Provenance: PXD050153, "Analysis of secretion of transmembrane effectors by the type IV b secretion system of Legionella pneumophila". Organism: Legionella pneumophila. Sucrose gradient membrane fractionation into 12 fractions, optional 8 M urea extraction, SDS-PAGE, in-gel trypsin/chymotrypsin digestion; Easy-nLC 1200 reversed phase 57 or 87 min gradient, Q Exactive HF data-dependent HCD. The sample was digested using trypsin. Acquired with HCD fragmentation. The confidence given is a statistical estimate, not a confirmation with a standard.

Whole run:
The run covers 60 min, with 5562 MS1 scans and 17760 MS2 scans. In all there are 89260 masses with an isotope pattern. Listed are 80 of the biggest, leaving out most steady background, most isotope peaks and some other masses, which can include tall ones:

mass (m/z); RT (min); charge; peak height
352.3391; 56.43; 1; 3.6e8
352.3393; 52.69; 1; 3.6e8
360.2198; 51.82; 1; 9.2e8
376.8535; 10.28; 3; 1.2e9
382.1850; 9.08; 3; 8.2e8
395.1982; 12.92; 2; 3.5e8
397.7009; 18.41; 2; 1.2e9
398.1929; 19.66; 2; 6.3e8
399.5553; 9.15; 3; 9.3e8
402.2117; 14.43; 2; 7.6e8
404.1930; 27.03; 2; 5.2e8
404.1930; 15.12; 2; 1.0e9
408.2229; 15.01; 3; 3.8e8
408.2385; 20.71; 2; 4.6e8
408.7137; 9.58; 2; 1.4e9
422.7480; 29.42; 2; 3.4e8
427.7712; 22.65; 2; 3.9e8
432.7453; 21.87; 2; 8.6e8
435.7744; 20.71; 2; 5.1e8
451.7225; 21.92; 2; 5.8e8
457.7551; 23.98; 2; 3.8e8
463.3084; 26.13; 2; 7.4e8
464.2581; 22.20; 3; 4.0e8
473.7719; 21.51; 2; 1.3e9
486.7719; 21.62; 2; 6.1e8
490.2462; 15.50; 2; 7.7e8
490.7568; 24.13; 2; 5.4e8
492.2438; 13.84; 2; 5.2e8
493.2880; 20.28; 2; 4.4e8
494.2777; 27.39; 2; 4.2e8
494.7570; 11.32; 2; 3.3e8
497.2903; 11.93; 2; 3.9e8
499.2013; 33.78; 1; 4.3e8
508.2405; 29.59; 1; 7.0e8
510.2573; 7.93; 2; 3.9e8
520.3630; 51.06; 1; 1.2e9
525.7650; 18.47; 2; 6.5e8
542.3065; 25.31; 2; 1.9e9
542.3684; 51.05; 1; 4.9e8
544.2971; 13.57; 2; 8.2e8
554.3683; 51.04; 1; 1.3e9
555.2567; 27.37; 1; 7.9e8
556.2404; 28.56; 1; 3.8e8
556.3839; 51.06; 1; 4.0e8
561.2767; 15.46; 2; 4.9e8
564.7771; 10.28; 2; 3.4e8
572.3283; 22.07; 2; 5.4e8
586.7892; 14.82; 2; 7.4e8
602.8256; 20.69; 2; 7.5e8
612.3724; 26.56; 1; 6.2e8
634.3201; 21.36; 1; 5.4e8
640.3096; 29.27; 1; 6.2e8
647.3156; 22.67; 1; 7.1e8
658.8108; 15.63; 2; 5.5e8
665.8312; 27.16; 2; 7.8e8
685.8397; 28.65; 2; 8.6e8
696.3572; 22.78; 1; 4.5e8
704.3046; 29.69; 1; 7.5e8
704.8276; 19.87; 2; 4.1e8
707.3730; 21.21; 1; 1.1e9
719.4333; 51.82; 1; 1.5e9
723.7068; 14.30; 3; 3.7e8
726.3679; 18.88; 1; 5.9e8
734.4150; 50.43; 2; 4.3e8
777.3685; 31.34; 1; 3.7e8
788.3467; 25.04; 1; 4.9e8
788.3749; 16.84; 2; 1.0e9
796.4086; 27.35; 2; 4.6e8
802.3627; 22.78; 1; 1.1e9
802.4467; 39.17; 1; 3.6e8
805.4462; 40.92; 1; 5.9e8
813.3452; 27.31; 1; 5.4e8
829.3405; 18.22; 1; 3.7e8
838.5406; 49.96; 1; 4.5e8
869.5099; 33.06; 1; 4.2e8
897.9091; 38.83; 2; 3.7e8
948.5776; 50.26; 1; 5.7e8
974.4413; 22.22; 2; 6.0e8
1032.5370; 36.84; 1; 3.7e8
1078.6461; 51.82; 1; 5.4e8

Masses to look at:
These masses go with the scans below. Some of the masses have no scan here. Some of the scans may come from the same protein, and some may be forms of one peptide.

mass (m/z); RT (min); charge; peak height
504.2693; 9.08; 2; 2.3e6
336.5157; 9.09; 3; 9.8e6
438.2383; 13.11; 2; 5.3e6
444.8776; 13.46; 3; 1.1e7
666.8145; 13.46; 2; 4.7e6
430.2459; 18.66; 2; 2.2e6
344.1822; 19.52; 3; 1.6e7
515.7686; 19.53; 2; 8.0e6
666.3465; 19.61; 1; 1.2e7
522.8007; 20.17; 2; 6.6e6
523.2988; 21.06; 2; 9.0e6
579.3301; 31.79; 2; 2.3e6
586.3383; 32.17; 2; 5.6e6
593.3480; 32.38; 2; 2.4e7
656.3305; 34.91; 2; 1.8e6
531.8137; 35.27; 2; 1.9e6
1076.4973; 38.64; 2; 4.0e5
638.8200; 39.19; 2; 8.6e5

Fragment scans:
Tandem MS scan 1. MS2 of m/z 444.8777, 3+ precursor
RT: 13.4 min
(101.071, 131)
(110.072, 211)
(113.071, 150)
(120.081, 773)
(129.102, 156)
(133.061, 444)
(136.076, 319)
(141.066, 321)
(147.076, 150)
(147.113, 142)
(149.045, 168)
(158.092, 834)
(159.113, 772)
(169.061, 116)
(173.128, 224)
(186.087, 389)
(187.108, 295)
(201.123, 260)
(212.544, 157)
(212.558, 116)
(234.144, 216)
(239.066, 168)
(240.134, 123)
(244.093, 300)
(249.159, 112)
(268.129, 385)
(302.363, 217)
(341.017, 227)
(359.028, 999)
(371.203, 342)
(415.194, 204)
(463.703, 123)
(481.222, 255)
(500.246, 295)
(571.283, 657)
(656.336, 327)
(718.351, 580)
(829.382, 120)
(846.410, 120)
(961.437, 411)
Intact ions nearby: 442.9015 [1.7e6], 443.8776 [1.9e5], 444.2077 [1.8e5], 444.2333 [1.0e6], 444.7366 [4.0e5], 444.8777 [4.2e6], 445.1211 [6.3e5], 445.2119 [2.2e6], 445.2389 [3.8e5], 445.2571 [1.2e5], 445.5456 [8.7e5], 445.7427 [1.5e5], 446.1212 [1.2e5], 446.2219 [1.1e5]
Fragment assignments: 147.113 is y_1, 234.144 is y_2, 371.203 is y_3, 500.246 is y_4, 571.283 is y_5, 718.351 is y_6, 846.410 is y_7, 961.437 is y_8, 481.222 is y_8^2, 186.087 is b_2, 129.102 is y_1-H2O, 829.382 is y_7-NH3, 415.194 is y_7-NH3^2, 169.061 is b_2-NH3, 158.092 is a_2, 159.113 is int(SV-CO), 187.108 is int(SV), 244.093 is int(DQ), 101.071 is imm Q, 110.072 is imm H, 120.081 is imm F
Top hit: NASVDQFAEHSK
Confidence: 0.99
Source protein: Phosphodiester glycosidase family protein (JBJ86_14905, A0A128S8I3)

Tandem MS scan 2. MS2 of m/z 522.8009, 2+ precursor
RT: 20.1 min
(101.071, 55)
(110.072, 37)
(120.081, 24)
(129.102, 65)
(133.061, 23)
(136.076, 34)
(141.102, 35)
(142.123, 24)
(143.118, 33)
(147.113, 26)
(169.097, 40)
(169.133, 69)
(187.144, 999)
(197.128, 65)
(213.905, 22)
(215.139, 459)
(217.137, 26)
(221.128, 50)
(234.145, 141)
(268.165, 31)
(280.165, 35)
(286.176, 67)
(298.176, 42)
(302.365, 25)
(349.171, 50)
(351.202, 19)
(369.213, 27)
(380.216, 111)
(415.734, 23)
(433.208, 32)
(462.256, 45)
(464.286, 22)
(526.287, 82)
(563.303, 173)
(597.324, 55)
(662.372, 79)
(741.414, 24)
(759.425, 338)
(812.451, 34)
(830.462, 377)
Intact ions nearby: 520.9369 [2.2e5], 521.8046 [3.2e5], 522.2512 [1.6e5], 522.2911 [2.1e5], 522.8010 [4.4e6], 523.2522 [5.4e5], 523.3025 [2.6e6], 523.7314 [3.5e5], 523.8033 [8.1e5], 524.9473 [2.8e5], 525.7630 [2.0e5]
Fragment assignments: 147.113 is y_1, 234.145 is y_2, 349.171 is y_3, 462.256 is y_4, 563.303 is y_5, 662.372 is y_6, 759.425 is y_7, 380.216 is y_7^2, 830.462 is y_8, 415.734 is y_8^2, 215.139 is b_2, 286.176 is b_3, 129.102 is y_1-H2O, 741.414 is y_7-H2O, 812.451 is y_8-H2O, 197.128 is b_2-H2O, 268.165 is b_3-H2O, 464.286 is b_5-H2O, 187.144 is a_2, 141.102 is int(AP-CO), 169.097 is int(AP), 280.165 is int(PVT-H2O), 298.176 is int(PVT), 369.213 is int(APVT), 526.287 is int(PVTID)
Top hit: TIAPVTIDSK
Confidence: 0.99
Source protein: Polysaccharide deacetylase (C3928_10155, A0A2S6EXR7)

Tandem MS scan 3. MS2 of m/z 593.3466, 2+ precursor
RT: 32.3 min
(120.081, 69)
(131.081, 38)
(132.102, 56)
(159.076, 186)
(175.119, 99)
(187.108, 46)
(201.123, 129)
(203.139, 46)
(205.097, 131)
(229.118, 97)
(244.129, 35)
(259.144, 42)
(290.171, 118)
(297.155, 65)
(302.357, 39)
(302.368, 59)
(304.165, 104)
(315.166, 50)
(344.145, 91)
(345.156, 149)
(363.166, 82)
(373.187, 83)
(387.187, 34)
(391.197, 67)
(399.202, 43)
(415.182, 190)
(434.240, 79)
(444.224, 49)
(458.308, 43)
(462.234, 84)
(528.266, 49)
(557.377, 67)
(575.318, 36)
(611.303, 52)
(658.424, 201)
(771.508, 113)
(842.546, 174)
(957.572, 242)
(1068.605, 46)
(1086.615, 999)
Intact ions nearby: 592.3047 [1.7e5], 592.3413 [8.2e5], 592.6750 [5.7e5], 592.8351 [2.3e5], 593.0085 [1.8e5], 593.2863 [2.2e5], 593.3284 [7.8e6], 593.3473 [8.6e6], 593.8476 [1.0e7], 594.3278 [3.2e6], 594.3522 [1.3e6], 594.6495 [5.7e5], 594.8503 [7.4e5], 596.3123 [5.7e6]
Fragment assignments: nothing assigned
Top hit: no confident match

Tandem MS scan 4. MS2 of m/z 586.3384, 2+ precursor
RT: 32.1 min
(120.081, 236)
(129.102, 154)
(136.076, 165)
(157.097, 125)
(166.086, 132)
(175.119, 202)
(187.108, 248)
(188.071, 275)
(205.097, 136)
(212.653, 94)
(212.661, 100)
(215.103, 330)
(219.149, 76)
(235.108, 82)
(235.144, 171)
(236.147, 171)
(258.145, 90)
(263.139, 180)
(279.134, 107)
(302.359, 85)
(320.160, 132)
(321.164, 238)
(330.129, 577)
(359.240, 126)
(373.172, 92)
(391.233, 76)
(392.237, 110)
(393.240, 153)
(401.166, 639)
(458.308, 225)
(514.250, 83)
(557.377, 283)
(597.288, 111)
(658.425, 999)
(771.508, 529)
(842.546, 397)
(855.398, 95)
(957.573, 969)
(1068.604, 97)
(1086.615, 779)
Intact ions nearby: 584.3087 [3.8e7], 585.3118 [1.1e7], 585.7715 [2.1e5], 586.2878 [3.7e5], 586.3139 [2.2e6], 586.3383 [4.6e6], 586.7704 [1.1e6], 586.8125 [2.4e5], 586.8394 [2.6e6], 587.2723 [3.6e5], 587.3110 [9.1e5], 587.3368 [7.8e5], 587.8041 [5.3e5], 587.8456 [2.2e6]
Fragment assignments: 175.119 is y_1, 359.240 is y_3, 458.308 is y_4, 557.377 is y_5, 658.425 is y_6, 771.508 is y_7, 842.546 is y_8, 957.573 is y_9, 215.103 is b_2, 330.129 is b_3, 401.166 is b_4, 514.250 is b_5, 597.288 is b_6-H2O, 187.108 is a_2, 373.172 is a_4
Top hit: AE(me)DALTVVALR
Confidence: 0.75
Source protein: IcmL protein (icmL, Q6QFU5), if the peptide is right

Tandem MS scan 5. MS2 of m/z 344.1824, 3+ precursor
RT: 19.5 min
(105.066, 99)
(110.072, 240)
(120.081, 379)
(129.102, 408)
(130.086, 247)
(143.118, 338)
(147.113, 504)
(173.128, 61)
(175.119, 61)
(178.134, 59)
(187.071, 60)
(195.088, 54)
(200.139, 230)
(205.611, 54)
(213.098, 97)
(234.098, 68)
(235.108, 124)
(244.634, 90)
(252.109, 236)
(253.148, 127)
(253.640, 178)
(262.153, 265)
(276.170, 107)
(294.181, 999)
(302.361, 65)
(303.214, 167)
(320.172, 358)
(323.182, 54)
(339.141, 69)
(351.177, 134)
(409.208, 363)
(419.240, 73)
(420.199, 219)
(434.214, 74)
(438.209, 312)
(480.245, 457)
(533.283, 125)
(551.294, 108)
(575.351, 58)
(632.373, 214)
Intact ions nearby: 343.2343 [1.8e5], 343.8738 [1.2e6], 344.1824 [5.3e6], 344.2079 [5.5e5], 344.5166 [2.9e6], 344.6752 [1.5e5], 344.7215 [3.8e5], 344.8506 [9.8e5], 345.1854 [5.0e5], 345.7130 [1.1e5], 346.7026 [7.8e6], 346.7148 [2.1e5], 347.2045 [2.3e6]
Fragment assignments: 147.113 is y_1, 294.181 is y_2, 409.208 is y_3, 480.245 is y_4, 252.109 is b_3, 351.177 is b_4, 438.209 is b_5, 551.294 is b_6, 129.102 is y_1-H2O, 130.086 is y_1-NH3, 276.170 is y_2-H2O, 234.098 is b_3-H2O, 420.199 is b_5-H2O, 533.283 is b_6-H2O, 323.182 is a_4, 187.071 is int(AD), 195.088 is int(GH), 110.072 is imm H, 120.081 is imm F
Top hit: GGHVSLADFK
Confidence: 0.99
Source protein: Lytic murein transglycosylase (JBK99_16355, A0AAN5TCH5)

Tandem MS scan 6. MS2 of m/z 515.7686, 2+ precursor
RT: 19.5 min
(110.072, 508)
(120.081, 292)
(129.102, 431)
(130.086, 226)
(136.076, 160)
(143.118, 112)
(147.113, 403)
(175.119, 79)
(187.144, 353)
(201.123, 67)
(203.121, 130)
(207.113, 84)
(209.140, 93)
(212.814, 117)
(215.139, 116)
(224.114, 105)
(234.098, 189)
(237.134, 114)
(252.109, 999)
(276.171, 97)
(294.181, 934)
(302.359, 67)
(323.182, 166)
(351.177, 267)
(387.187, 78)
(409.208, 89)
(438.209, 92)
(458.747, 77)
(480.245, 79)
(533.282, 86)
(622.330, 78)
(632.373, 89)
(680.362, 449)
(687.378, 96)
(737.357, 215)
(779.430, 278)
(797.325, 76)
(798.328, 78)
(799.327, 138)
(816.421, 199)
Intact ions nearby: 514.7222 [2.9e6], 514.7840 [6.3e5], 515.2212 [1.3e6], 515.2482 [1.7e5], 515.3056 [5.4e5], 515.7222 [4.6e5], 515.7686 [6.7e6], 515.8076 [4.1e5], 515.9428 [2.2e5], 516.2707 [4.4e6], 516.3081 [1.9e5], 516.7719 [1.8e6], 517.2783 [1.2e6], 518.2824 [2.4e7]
Same neutral mass as scan 5, in a different charge state and at about the same time. Shared peaks include that scan's b_3, b_4, b_5, y_1, y_2, y_3 and y_4.
Fragment assignments: 147.113 is y_1, 294.181 is y_2, 409.208 is y_3, 480.245 is y_4, 680.362 is y_6, 779.430 is y_7, 458.747 is y_8^2, 252.109 is b_3, 351.177 is b_4, 438.209 is b_5, 622.330 is b_7, 737.357 is b_8, 129.102 is y_1-H2O, 130.086 is y_1-NH3, 276.171 is y_2-H2O, 234.098 is b_3-H2O, 533.282 is b_6-H2O, 224.114 is a_3, 323.182 is a_4, 201.123 is int(SL), 209.140 is int(HV-CO), 237.134 is int(HV), 387.187 is int(SLAD), 110.072 is imm H, 120.081 is imm F
Top hit: GGHVSLADFK
Confidence: 0.99
Source protein: Lytic murein transglycosylase (JBK99_16355, A0AAN5TCH5)

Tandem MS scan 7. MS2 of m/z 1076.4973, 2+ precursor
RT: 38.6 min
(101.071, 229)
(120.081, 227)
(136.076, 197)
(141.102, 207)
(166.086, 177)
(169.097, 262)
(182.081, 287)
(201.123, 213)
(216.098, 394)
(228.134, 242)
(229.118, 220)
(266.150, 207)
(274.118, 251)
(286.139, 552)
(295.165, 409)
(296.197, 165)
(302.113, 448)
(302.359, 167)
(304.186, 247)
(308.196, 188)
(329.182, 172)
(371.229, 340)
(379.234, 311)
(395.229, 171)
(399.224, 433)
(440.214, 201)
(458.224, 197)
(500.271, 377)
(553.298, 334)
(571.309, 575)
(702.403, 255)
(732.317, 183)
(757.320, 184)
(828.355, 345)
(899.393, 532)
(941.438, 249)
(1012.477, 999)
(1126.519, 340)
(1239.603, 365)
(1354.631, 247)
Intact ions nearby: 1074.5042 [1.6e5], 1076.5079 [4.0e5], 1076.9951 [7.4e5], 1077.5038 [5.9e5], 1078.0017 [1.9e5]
Fragment assignments: 182.081 is y_1, 295.165 is y_2, 169.097 is b_2, 266.150 is b_3, 379.234 is b_4, 828.355 is b_8, 899.393 is b_9, 1012.477 is b_10, 1126.519 is b_11, 1239.603 is b_12, 1354.631 is b_13, 141.102 is a_2, 286.139 is int(LDG), 308.196 is int(PPL), 329.182 is int(SQL), 395.229 is int(PPLS), 101.071 is imm Q, 136.076 is imm Y
Top hit: APPLSC(cam)SDAINLDGGSSSQLY
Confidence: 0.98
Source protein: Phosphodiester glycosidase family protein (JBJ86_14905, A0A128S8I3)

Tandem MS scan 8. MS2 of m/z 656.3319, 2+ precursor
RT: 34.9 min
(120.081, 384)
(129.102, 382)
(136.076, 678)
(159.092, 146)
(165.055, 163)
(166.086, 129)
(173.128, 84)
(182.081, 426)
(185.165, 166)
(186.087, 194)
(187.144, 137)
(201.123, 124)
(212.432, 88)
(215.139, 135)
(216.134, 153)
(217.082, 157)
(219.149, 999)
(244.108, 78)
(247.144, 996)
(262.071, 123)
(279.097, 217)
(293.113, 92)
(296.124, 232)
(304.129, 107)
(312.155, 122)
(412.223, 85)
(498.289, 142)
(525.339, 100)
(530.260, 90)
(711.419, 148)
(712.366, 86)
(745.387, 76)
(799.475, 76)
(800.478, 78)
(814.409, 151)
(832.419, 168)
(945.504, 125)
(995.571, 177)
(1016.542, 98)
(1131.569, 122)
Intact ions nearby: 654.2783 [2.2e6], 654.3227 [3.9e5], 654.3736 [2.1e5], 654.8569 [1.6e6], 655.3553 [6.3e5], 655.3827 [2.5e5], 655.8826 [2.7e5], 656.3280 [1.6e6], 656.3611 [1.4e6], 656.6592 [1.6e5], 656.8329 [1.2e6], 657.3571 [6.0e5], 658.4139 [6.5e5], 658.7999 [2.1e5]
Fragment assignments: 182.081 is y_1, 296.124 is y_2, 216.134 is b_2, 745.387 is b_7, 832.419 is b_8, 945.504 is b_9, 1016.542 is b_10, 279.097 is y_2-NH3, 814.409 is b_8-H2O, 312.155 is int(PDV), 530.260 is int(PDVFA), 120.081 is imm F, 136.076 is imm Y
Top hit: SKPDVFASIANY
Confidence: 0.99
Source protein: Lytic murein transglycosylase (JBK99_16355, A0AAN5TCH5)

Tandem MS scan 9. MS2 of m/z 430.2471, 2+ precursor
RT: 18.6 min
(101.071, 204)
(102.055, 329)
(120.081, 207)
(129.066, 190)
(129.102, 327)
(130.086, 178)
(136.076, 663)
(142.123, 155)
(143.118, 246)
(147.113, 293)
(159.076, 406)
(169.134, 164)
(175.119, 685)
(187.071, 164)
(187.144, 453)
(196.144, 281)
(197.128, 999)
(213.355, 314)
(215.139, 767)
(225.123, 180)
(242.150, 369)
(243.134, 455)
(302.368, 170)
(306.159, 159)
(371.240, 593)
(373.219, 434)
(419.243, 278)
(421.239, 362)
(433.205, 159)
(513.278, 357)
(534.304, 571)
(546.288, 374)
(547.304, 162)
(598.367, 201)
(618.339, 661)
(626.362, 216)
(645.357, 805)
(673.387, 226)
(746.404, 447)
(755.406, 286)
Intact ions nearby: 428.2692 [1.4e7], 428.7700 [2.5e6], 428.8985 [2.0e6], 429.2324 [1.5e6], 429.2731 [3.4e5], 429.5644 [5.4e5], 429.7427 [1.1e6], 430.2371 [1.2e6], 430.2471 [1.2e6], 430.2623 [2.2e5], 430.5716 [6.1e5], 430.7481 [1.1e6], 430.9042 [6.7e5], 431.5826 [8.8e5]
Fragment assignments: 175.119 is y_1, 306.159 is y_2, 419.243 is y_3, 547.304 is y_4, 618.339 is y_5, 242.150 is b_2, 225.123 is b_2-NH3, 101.071 is a_1, 421.239 is parent-H2O^2
Top hit: QLAQIMR
Confidence: 0.90
Source protein: Phosphodiester glycosidase family protein (JBJ86_14905, A0A128S8I3)

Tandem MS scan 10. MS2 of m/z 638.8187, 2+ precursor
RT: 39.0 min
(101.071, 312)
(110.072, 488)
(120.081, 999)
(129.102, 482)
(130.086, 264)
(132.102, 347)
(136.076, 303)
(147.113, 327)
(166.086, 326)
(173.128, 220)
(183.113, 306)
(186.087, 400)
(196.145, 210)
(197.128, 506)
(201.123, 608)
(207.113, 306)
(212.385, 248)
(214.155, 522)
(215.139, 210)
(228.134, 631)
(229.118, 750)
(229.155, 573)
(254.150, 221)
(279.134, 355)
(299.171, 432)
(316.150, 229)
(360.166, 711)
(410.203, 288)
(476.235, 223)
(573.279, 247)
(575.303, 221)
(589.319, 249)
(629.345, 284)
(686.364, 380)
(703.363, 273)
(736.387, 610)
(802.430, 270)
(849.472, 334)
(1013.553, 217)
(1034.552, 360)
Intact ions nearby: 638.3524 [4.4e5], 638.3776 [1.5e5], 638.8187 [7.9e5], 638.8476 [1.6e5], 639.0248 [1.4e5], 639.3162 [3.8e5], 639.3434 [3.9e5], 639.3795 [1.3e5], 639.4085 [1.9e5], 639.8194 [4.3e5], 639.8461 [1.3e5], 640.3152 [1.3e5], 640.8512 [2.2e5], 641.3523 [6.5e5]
Fragment assignments: 166.086 is y_1, 360.166 is y_3, 573.279 is y_5, 686.364 is y_6, 229.118 is b_2, 316.150 is b_3, 201.123 is a_2, 101.071 is imm Q, 110.072 is imm H, 120.081 is imm F
Top hit: IDSFQLNVHGF
Confidence: 0.99
Source protein: Phosphodiester glycosidase family protein (JBJ86_14905, A0A128S8I3)

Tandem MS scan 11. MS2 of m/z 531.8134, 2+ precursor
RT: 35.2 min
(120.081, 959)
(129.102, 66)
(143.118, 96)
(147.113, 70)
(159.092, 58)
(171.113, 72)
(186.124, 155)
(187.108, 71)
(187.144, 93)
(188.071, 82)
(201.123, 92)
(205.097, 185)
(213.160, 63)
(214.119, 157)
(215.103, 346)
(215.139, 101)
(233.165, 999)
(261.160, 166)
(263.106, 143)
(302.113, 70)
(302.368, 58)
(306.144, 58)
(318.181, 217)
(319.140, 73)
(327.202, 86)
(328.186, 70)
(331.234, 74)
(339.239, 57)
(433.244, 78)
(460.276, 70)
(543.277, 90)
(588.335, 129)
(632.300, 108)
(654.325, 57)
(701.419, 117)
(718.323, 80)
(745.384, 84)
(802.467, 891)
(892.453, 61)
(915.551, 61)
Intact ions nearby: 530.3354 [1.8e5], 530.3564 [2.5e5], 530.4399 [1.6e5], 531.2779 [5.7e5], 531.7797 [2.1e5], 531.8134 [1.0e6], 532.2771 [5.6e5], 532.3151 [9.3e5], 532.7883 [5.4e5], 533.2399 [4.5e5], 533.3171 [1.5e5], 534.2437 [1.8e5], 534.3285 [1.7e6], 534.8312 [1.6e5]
Fragment assignments: 147.113 is y_1, 331.234 is y_3, 460.276 is y_4, 588.335 is y_5, 701.419 is y_6, 802.467 is y_7, 915.551 is y_8, 261.160 is b_2, 129.102 is y_1-H2O, 233.165 is a_2, 187.144 is int(IT-CO), 215.139 is int(IT), 120.081 is imm F
Top hit: FITLQEALK
Confidence: 0.99
Source protein: Polysaccharide deacetylase (C3928_10155, A0A2S6EXR7)

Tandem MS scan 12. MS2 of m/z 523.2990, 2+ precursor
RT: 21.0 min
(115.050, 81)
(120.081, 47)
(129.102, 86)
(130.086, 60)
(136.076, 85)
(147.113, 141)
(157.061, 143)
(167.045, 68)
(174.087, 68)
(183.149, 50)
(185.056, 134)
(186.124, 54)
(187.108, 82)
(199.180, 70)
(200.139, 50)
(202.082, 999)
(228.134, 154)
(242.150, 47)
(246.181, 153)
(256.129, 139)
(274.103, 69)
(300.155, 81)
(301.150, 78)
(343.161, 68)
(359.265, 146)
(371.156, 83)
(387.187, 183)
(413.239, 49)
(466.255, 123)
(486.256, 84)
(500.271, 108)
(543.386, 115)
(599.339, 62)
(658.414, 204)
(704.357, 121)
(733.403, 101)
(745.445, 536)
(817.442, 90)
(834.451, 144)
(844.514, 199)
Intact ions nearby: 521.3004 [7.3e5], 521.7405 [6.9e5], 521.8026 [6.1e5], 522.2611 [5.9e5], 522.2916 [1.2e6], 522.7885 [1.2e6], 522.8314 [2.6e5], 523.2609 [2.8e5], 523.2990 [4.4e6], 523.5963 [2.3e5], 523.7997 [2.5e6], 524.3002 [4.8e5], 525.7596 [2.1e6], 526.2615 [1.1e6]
Fragment assignments: 147.113 is y_1, 246.181 is y_2, 359.265 is y_3, 543.386 is y_5, 658.414 is y_6, 745.445 is y_7, 844.514 is y_8, 202.082 is b_2, 301.150 is b_3, 129.102 is y_1-H2O, 130.086 is y_1-NH3, 185.056 is b_2-NH3, 371.156 is b_4-NH3, 174.087 is a_2, 187.108 is int(VS), 274.103 is int(SDA), 300.155 is int(DAI), 387.187 is int(SDAI), 413.239 is int(DAII)
Top hit: SNVSDAIIVK
Confidence: 0.99
Source protein: Phosphodiester glycosidase family protein (JBJ86_14905, A0A128S8I3)

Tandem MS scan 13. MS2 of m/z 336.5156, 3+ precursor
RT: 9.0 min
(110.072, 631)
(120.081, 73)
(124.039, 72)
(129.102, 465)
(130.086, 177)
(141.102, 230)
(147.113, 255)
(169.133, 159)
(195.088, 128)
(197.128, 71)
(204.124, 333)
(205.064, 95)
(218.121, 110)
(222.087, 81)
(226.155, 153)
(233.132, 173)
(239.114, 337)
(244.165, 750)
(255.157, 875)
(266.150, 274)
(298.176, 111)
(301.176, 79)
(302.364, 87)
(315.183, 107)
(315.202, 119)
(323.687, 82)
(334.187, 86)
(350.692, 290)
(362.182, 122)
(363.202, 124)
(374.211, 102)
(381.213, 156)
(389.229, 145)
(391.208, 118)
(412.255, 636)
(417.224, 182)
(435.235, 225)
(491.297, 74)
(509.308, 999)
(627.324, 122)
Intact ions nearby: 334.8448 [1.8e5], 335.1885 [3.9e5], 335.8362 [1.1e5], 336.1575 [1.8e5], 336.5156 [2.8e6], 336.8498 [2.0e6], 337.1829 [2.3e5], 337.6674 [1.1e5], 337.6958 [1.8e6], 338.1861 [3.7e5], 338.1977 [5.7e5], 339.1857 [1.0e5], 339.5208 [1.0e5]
Fragment assignments: 147.113 is y_1, 244.165 is y_2, 315.202 is y_3, 412.255 is y_4, 509.308 is y_5, 255.157 is y_5^2, 323.687 is y_6^2, 374.211 is y_7^2, 129.102 is y_1-H2O, 130.086 is y_1-NH3, 226.155 is y_2-H2O, 298.176 is y_3-NH3, 197.128 is b_2-CH4SO, 435.235 is b_4-CH4SO, 233.132 is a_2, 315.183 is parent-CH4SO^3, 239.114 is int(TH), 266.150 is int(PPA), 363.202 is int(PPAP), 110.072 is imm H
Top hit: M(ox)ITHPPAPK
Confidence: 0.99
Source protein: IcmL protein (icmL, Q6QFU5)

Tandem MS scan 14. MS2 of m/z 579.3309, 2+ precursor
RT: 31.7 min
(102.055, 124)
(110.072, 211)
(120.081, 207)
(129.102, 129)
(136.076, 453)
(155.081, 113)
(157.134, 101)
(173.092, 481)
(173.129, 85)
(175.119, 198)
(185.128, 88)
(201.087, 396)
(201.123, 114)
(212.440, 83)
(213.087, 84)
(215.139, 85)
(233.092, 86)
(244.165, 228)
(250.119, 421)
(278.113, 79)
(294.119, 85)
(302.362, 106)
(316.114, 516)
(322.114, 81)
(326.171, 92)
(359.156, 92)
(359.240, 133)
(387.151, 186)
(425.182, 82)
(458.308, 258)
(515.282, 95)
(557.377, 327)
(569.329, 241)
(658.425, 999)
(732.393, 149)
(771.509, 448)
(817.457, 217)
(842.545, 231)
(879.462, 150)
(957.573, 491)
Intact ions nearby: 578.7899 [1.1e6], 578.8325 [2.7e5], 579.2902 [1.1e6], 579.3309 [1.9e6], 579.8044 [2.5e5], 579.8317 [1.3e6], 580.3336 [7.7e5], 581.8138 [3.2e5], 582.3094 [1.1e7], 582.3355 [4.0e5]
Fragment assignments: 175.119 is y_1, 359.240 is y_3, 458.308 is y_4, 557.377 is y_5, 658.425 is y_6, 771.509 is y_7, 842.545 is y_8, 957.573 is y_9, 201.087 is b_2, 316.114 is b_3, 387.151 is b_4, 173.092 is a_2, 359.156 is a_4, 157.134 is int(AL-CO), 173.129 is int(TV-CO), 185.128 is int(AL), 201.123 is int(TV), 215.139 is int(LT), 102.055 is imm E
Top hit: AEDALTVVALR
Confidence: 0.99
Source protein: IcmL protein (icmL, Q6QFU5)

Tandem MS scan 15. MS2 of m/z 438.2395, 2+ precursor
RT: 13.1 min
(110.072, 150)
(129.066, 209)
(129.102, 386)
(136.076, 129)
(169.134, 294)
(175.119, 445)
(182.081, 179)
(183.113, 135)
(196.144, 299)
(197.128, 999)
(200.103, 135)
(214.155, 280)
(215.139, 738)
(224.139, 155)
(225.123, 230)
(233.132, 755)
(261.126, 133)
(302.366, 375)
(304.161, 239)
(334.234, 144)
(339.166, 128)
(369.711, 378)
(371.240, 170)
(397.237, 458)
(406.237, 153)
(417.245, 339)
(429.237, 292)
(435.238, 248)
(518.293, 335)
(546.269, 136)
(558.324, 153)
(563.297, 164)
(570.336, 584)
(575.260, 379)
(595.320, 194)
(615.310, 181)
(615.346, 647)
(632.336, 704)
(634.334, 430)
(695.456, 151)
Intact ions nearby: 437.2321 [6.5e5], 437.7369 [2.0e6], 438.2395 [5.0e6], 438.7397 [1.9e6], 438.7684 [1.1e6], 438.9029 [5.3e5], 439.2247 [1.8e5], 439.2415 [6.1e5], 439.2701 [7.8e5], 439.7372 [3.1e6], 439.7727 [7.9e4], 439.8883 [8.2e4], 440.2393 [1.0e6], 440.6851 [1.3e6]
Relative to scan 9, this peptide measures about 15.98 Da heavier. Shared peaks include that scan's y_1. Shifted by that mass: scan 9's y_3 to 435.238, y_4 to 563.297, y_5 to 634.334.
Fragment assignments: 175.119 is y_1, 435.238 is y_3, 563.297 is y_4, 634.334 is y_5, 371.240 is y_3-CH4SO, 546.269 is y_4-NH3, 570.336 is y_5-CH4SO, 224.139 is b_2-H2O, 225.123 is b_2-NH3, 214.155 is a_2, 429.237 is parent-H2O^2
Top hit: QLAQIM(ox)R
Confidence: 0.90
Competing matches: EINTLER with an M+1 precursor [0.10]
Source protein: Phosphodiester glycosidase family protein (JBJ86_14905, A0A128S8I3)

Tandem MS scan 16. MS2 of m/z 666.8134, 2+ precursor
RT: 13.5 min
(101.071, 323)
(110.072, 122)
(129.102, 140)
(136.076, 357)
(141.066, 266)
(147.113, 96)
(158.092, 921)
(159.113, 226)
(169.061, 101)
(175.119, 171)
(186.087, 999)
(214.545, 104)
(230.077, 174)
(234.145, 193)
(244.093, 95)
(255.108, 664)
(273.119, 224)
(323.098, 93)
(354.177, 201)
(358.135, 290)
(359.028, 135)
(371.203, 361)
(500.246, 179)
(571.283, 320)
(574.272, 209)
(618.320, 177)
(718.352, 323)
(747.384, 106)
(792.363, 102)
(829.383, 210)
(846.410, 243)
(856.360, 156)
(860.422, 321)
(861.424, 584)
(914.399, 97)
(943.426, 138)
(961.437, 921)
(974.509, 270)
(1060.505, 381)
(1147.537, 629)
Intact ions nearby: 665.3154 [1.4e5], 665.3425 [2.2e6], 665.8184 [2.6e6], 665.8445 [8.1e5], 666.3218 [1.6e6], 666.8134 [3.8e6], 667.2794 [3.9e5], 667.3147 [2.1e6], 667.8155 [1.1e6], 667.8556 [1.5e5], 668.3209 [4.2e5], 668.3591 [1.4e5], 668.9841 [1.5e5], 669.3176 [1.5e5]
The same neutral mass as scan 1, at another charge and at about the same time. Recurring here: scan 1's y_1, y_2, y_3, y_4, y_5, y_6, y_7 and y_8.
Fragment assignments: 147.113 is y_1, 234.145 is y_2, 371.203 is y_3, 500.246 is y_4, 571.283 is y_5, 718.352 is y_6, 846.410 is y_7, 961.437 is y_8, 1060.505 is y_9, 1147.537 is y_10, 574.272 is y_10^2, 186.087 is b_2, 273.119 is b_3, 129.102 is y_1-H2O, 829.383 is y_7-NH3, 943.426 is y_8-H2O, 169.061 is b_2-NH3, 255.108 is b_3-H2O, 354.177 is b_4-H2O, 158.092 is a_2, 244.093 is int(DQ), 101.071 is imm Q, 110.072 is imm H
Top hit: NASVDQFAEHSK
Confidence: 0.99
Source protein: Phosphodiester glycosidase family protein (JBJ86_14905, A0A128S8I3)

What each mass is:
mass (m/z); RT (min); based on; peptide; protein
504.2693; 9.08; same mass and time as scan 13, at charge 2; M(ox)ITHPPAPK; icmL
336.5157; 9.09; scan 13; M(ox)ITHPPAPK; icmL
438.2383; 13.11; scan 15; QLAQIM(ox)R; Phosphodiester glycosidase family protein (A0A128S8I3)
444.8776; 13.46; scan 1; NASVDQFAEHSK; Phosphodiester glycosidase family protein (A0A128S8I3)
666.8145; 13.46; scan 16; NASVDQFAEHSK; Phosphodiester glycosidase family protein (A0A128S8I3)
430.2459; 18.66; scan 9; QLAQIMR; Phosphodiester glycosidase family protein (A0A128S8I3)
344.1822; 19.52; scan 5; GGHVSLADFK; Lytic murein transglycosylase (A0AAN5TCH5)
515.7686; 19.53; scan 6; GGHVSLADFK; Lytic murein transglycosylase (A0AAN5TCH5)
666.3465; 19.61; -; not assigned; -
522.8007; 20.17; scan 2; TIAPVTIDSK; Polysaccharide deacetylase (A0A2S6EXR7)
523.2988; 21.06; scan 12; SNVSDAIIVK; Phosphodiester glycosidase family protein (A0A128S8I3)
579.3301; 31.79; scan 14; AEDALTVVALR; icmL
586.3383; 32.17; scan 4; AE(me)DALTVVALR (uncertain); icmL, if the peptide is right
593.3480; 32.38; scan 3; not assigned; -
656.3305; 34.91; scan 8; SKPDVFASIANY; Lytic murein transglycosylase (A0AAN5TCH5)
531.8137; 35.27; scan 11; FITLQEALK; Polysaccharide deacetylase (A0A2S6EXR7)
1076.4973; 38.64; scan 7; APPLSC(cam)SDAINLDGGSSSQLY; Phosphodiester glycosidase family protein (A0A128S8I3)
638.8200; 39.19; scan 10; IDSFQLNVHGF; Phosphodiester glycosidase family protein (A0A128S8I3)

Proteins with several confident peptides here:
- Scans 1, 7, 9, 10, 12, 15 and 16: 5 peptides of Phosphodiester glycosidase family protein (JBJ86_14905, A0A128S8I3). These scans cover residues 84-95, 206-233 and 236-256 of its 258 residues.
- Scans 2 and 11: 2 peptides of Polysaccharide deacetylase (C3928_10155, A0A2S6EXR7). These scans cover residues 165-174 and 254-262 of its 292 residues.
- Scans 5, 6 and 8: 2 peptides of Lytic murein transglycosylase (JBK99_16355, A0AAN5TCH5). These scans cover residues 168-177 and 212-223 of its 325 residues.
- Scans 13 and 14: 2 peptides of IcmL protein (icmL, Q6QFU5). These scans cover residues 2-12 and 44-52 of its 212 residues. Scan 4 may belong here too.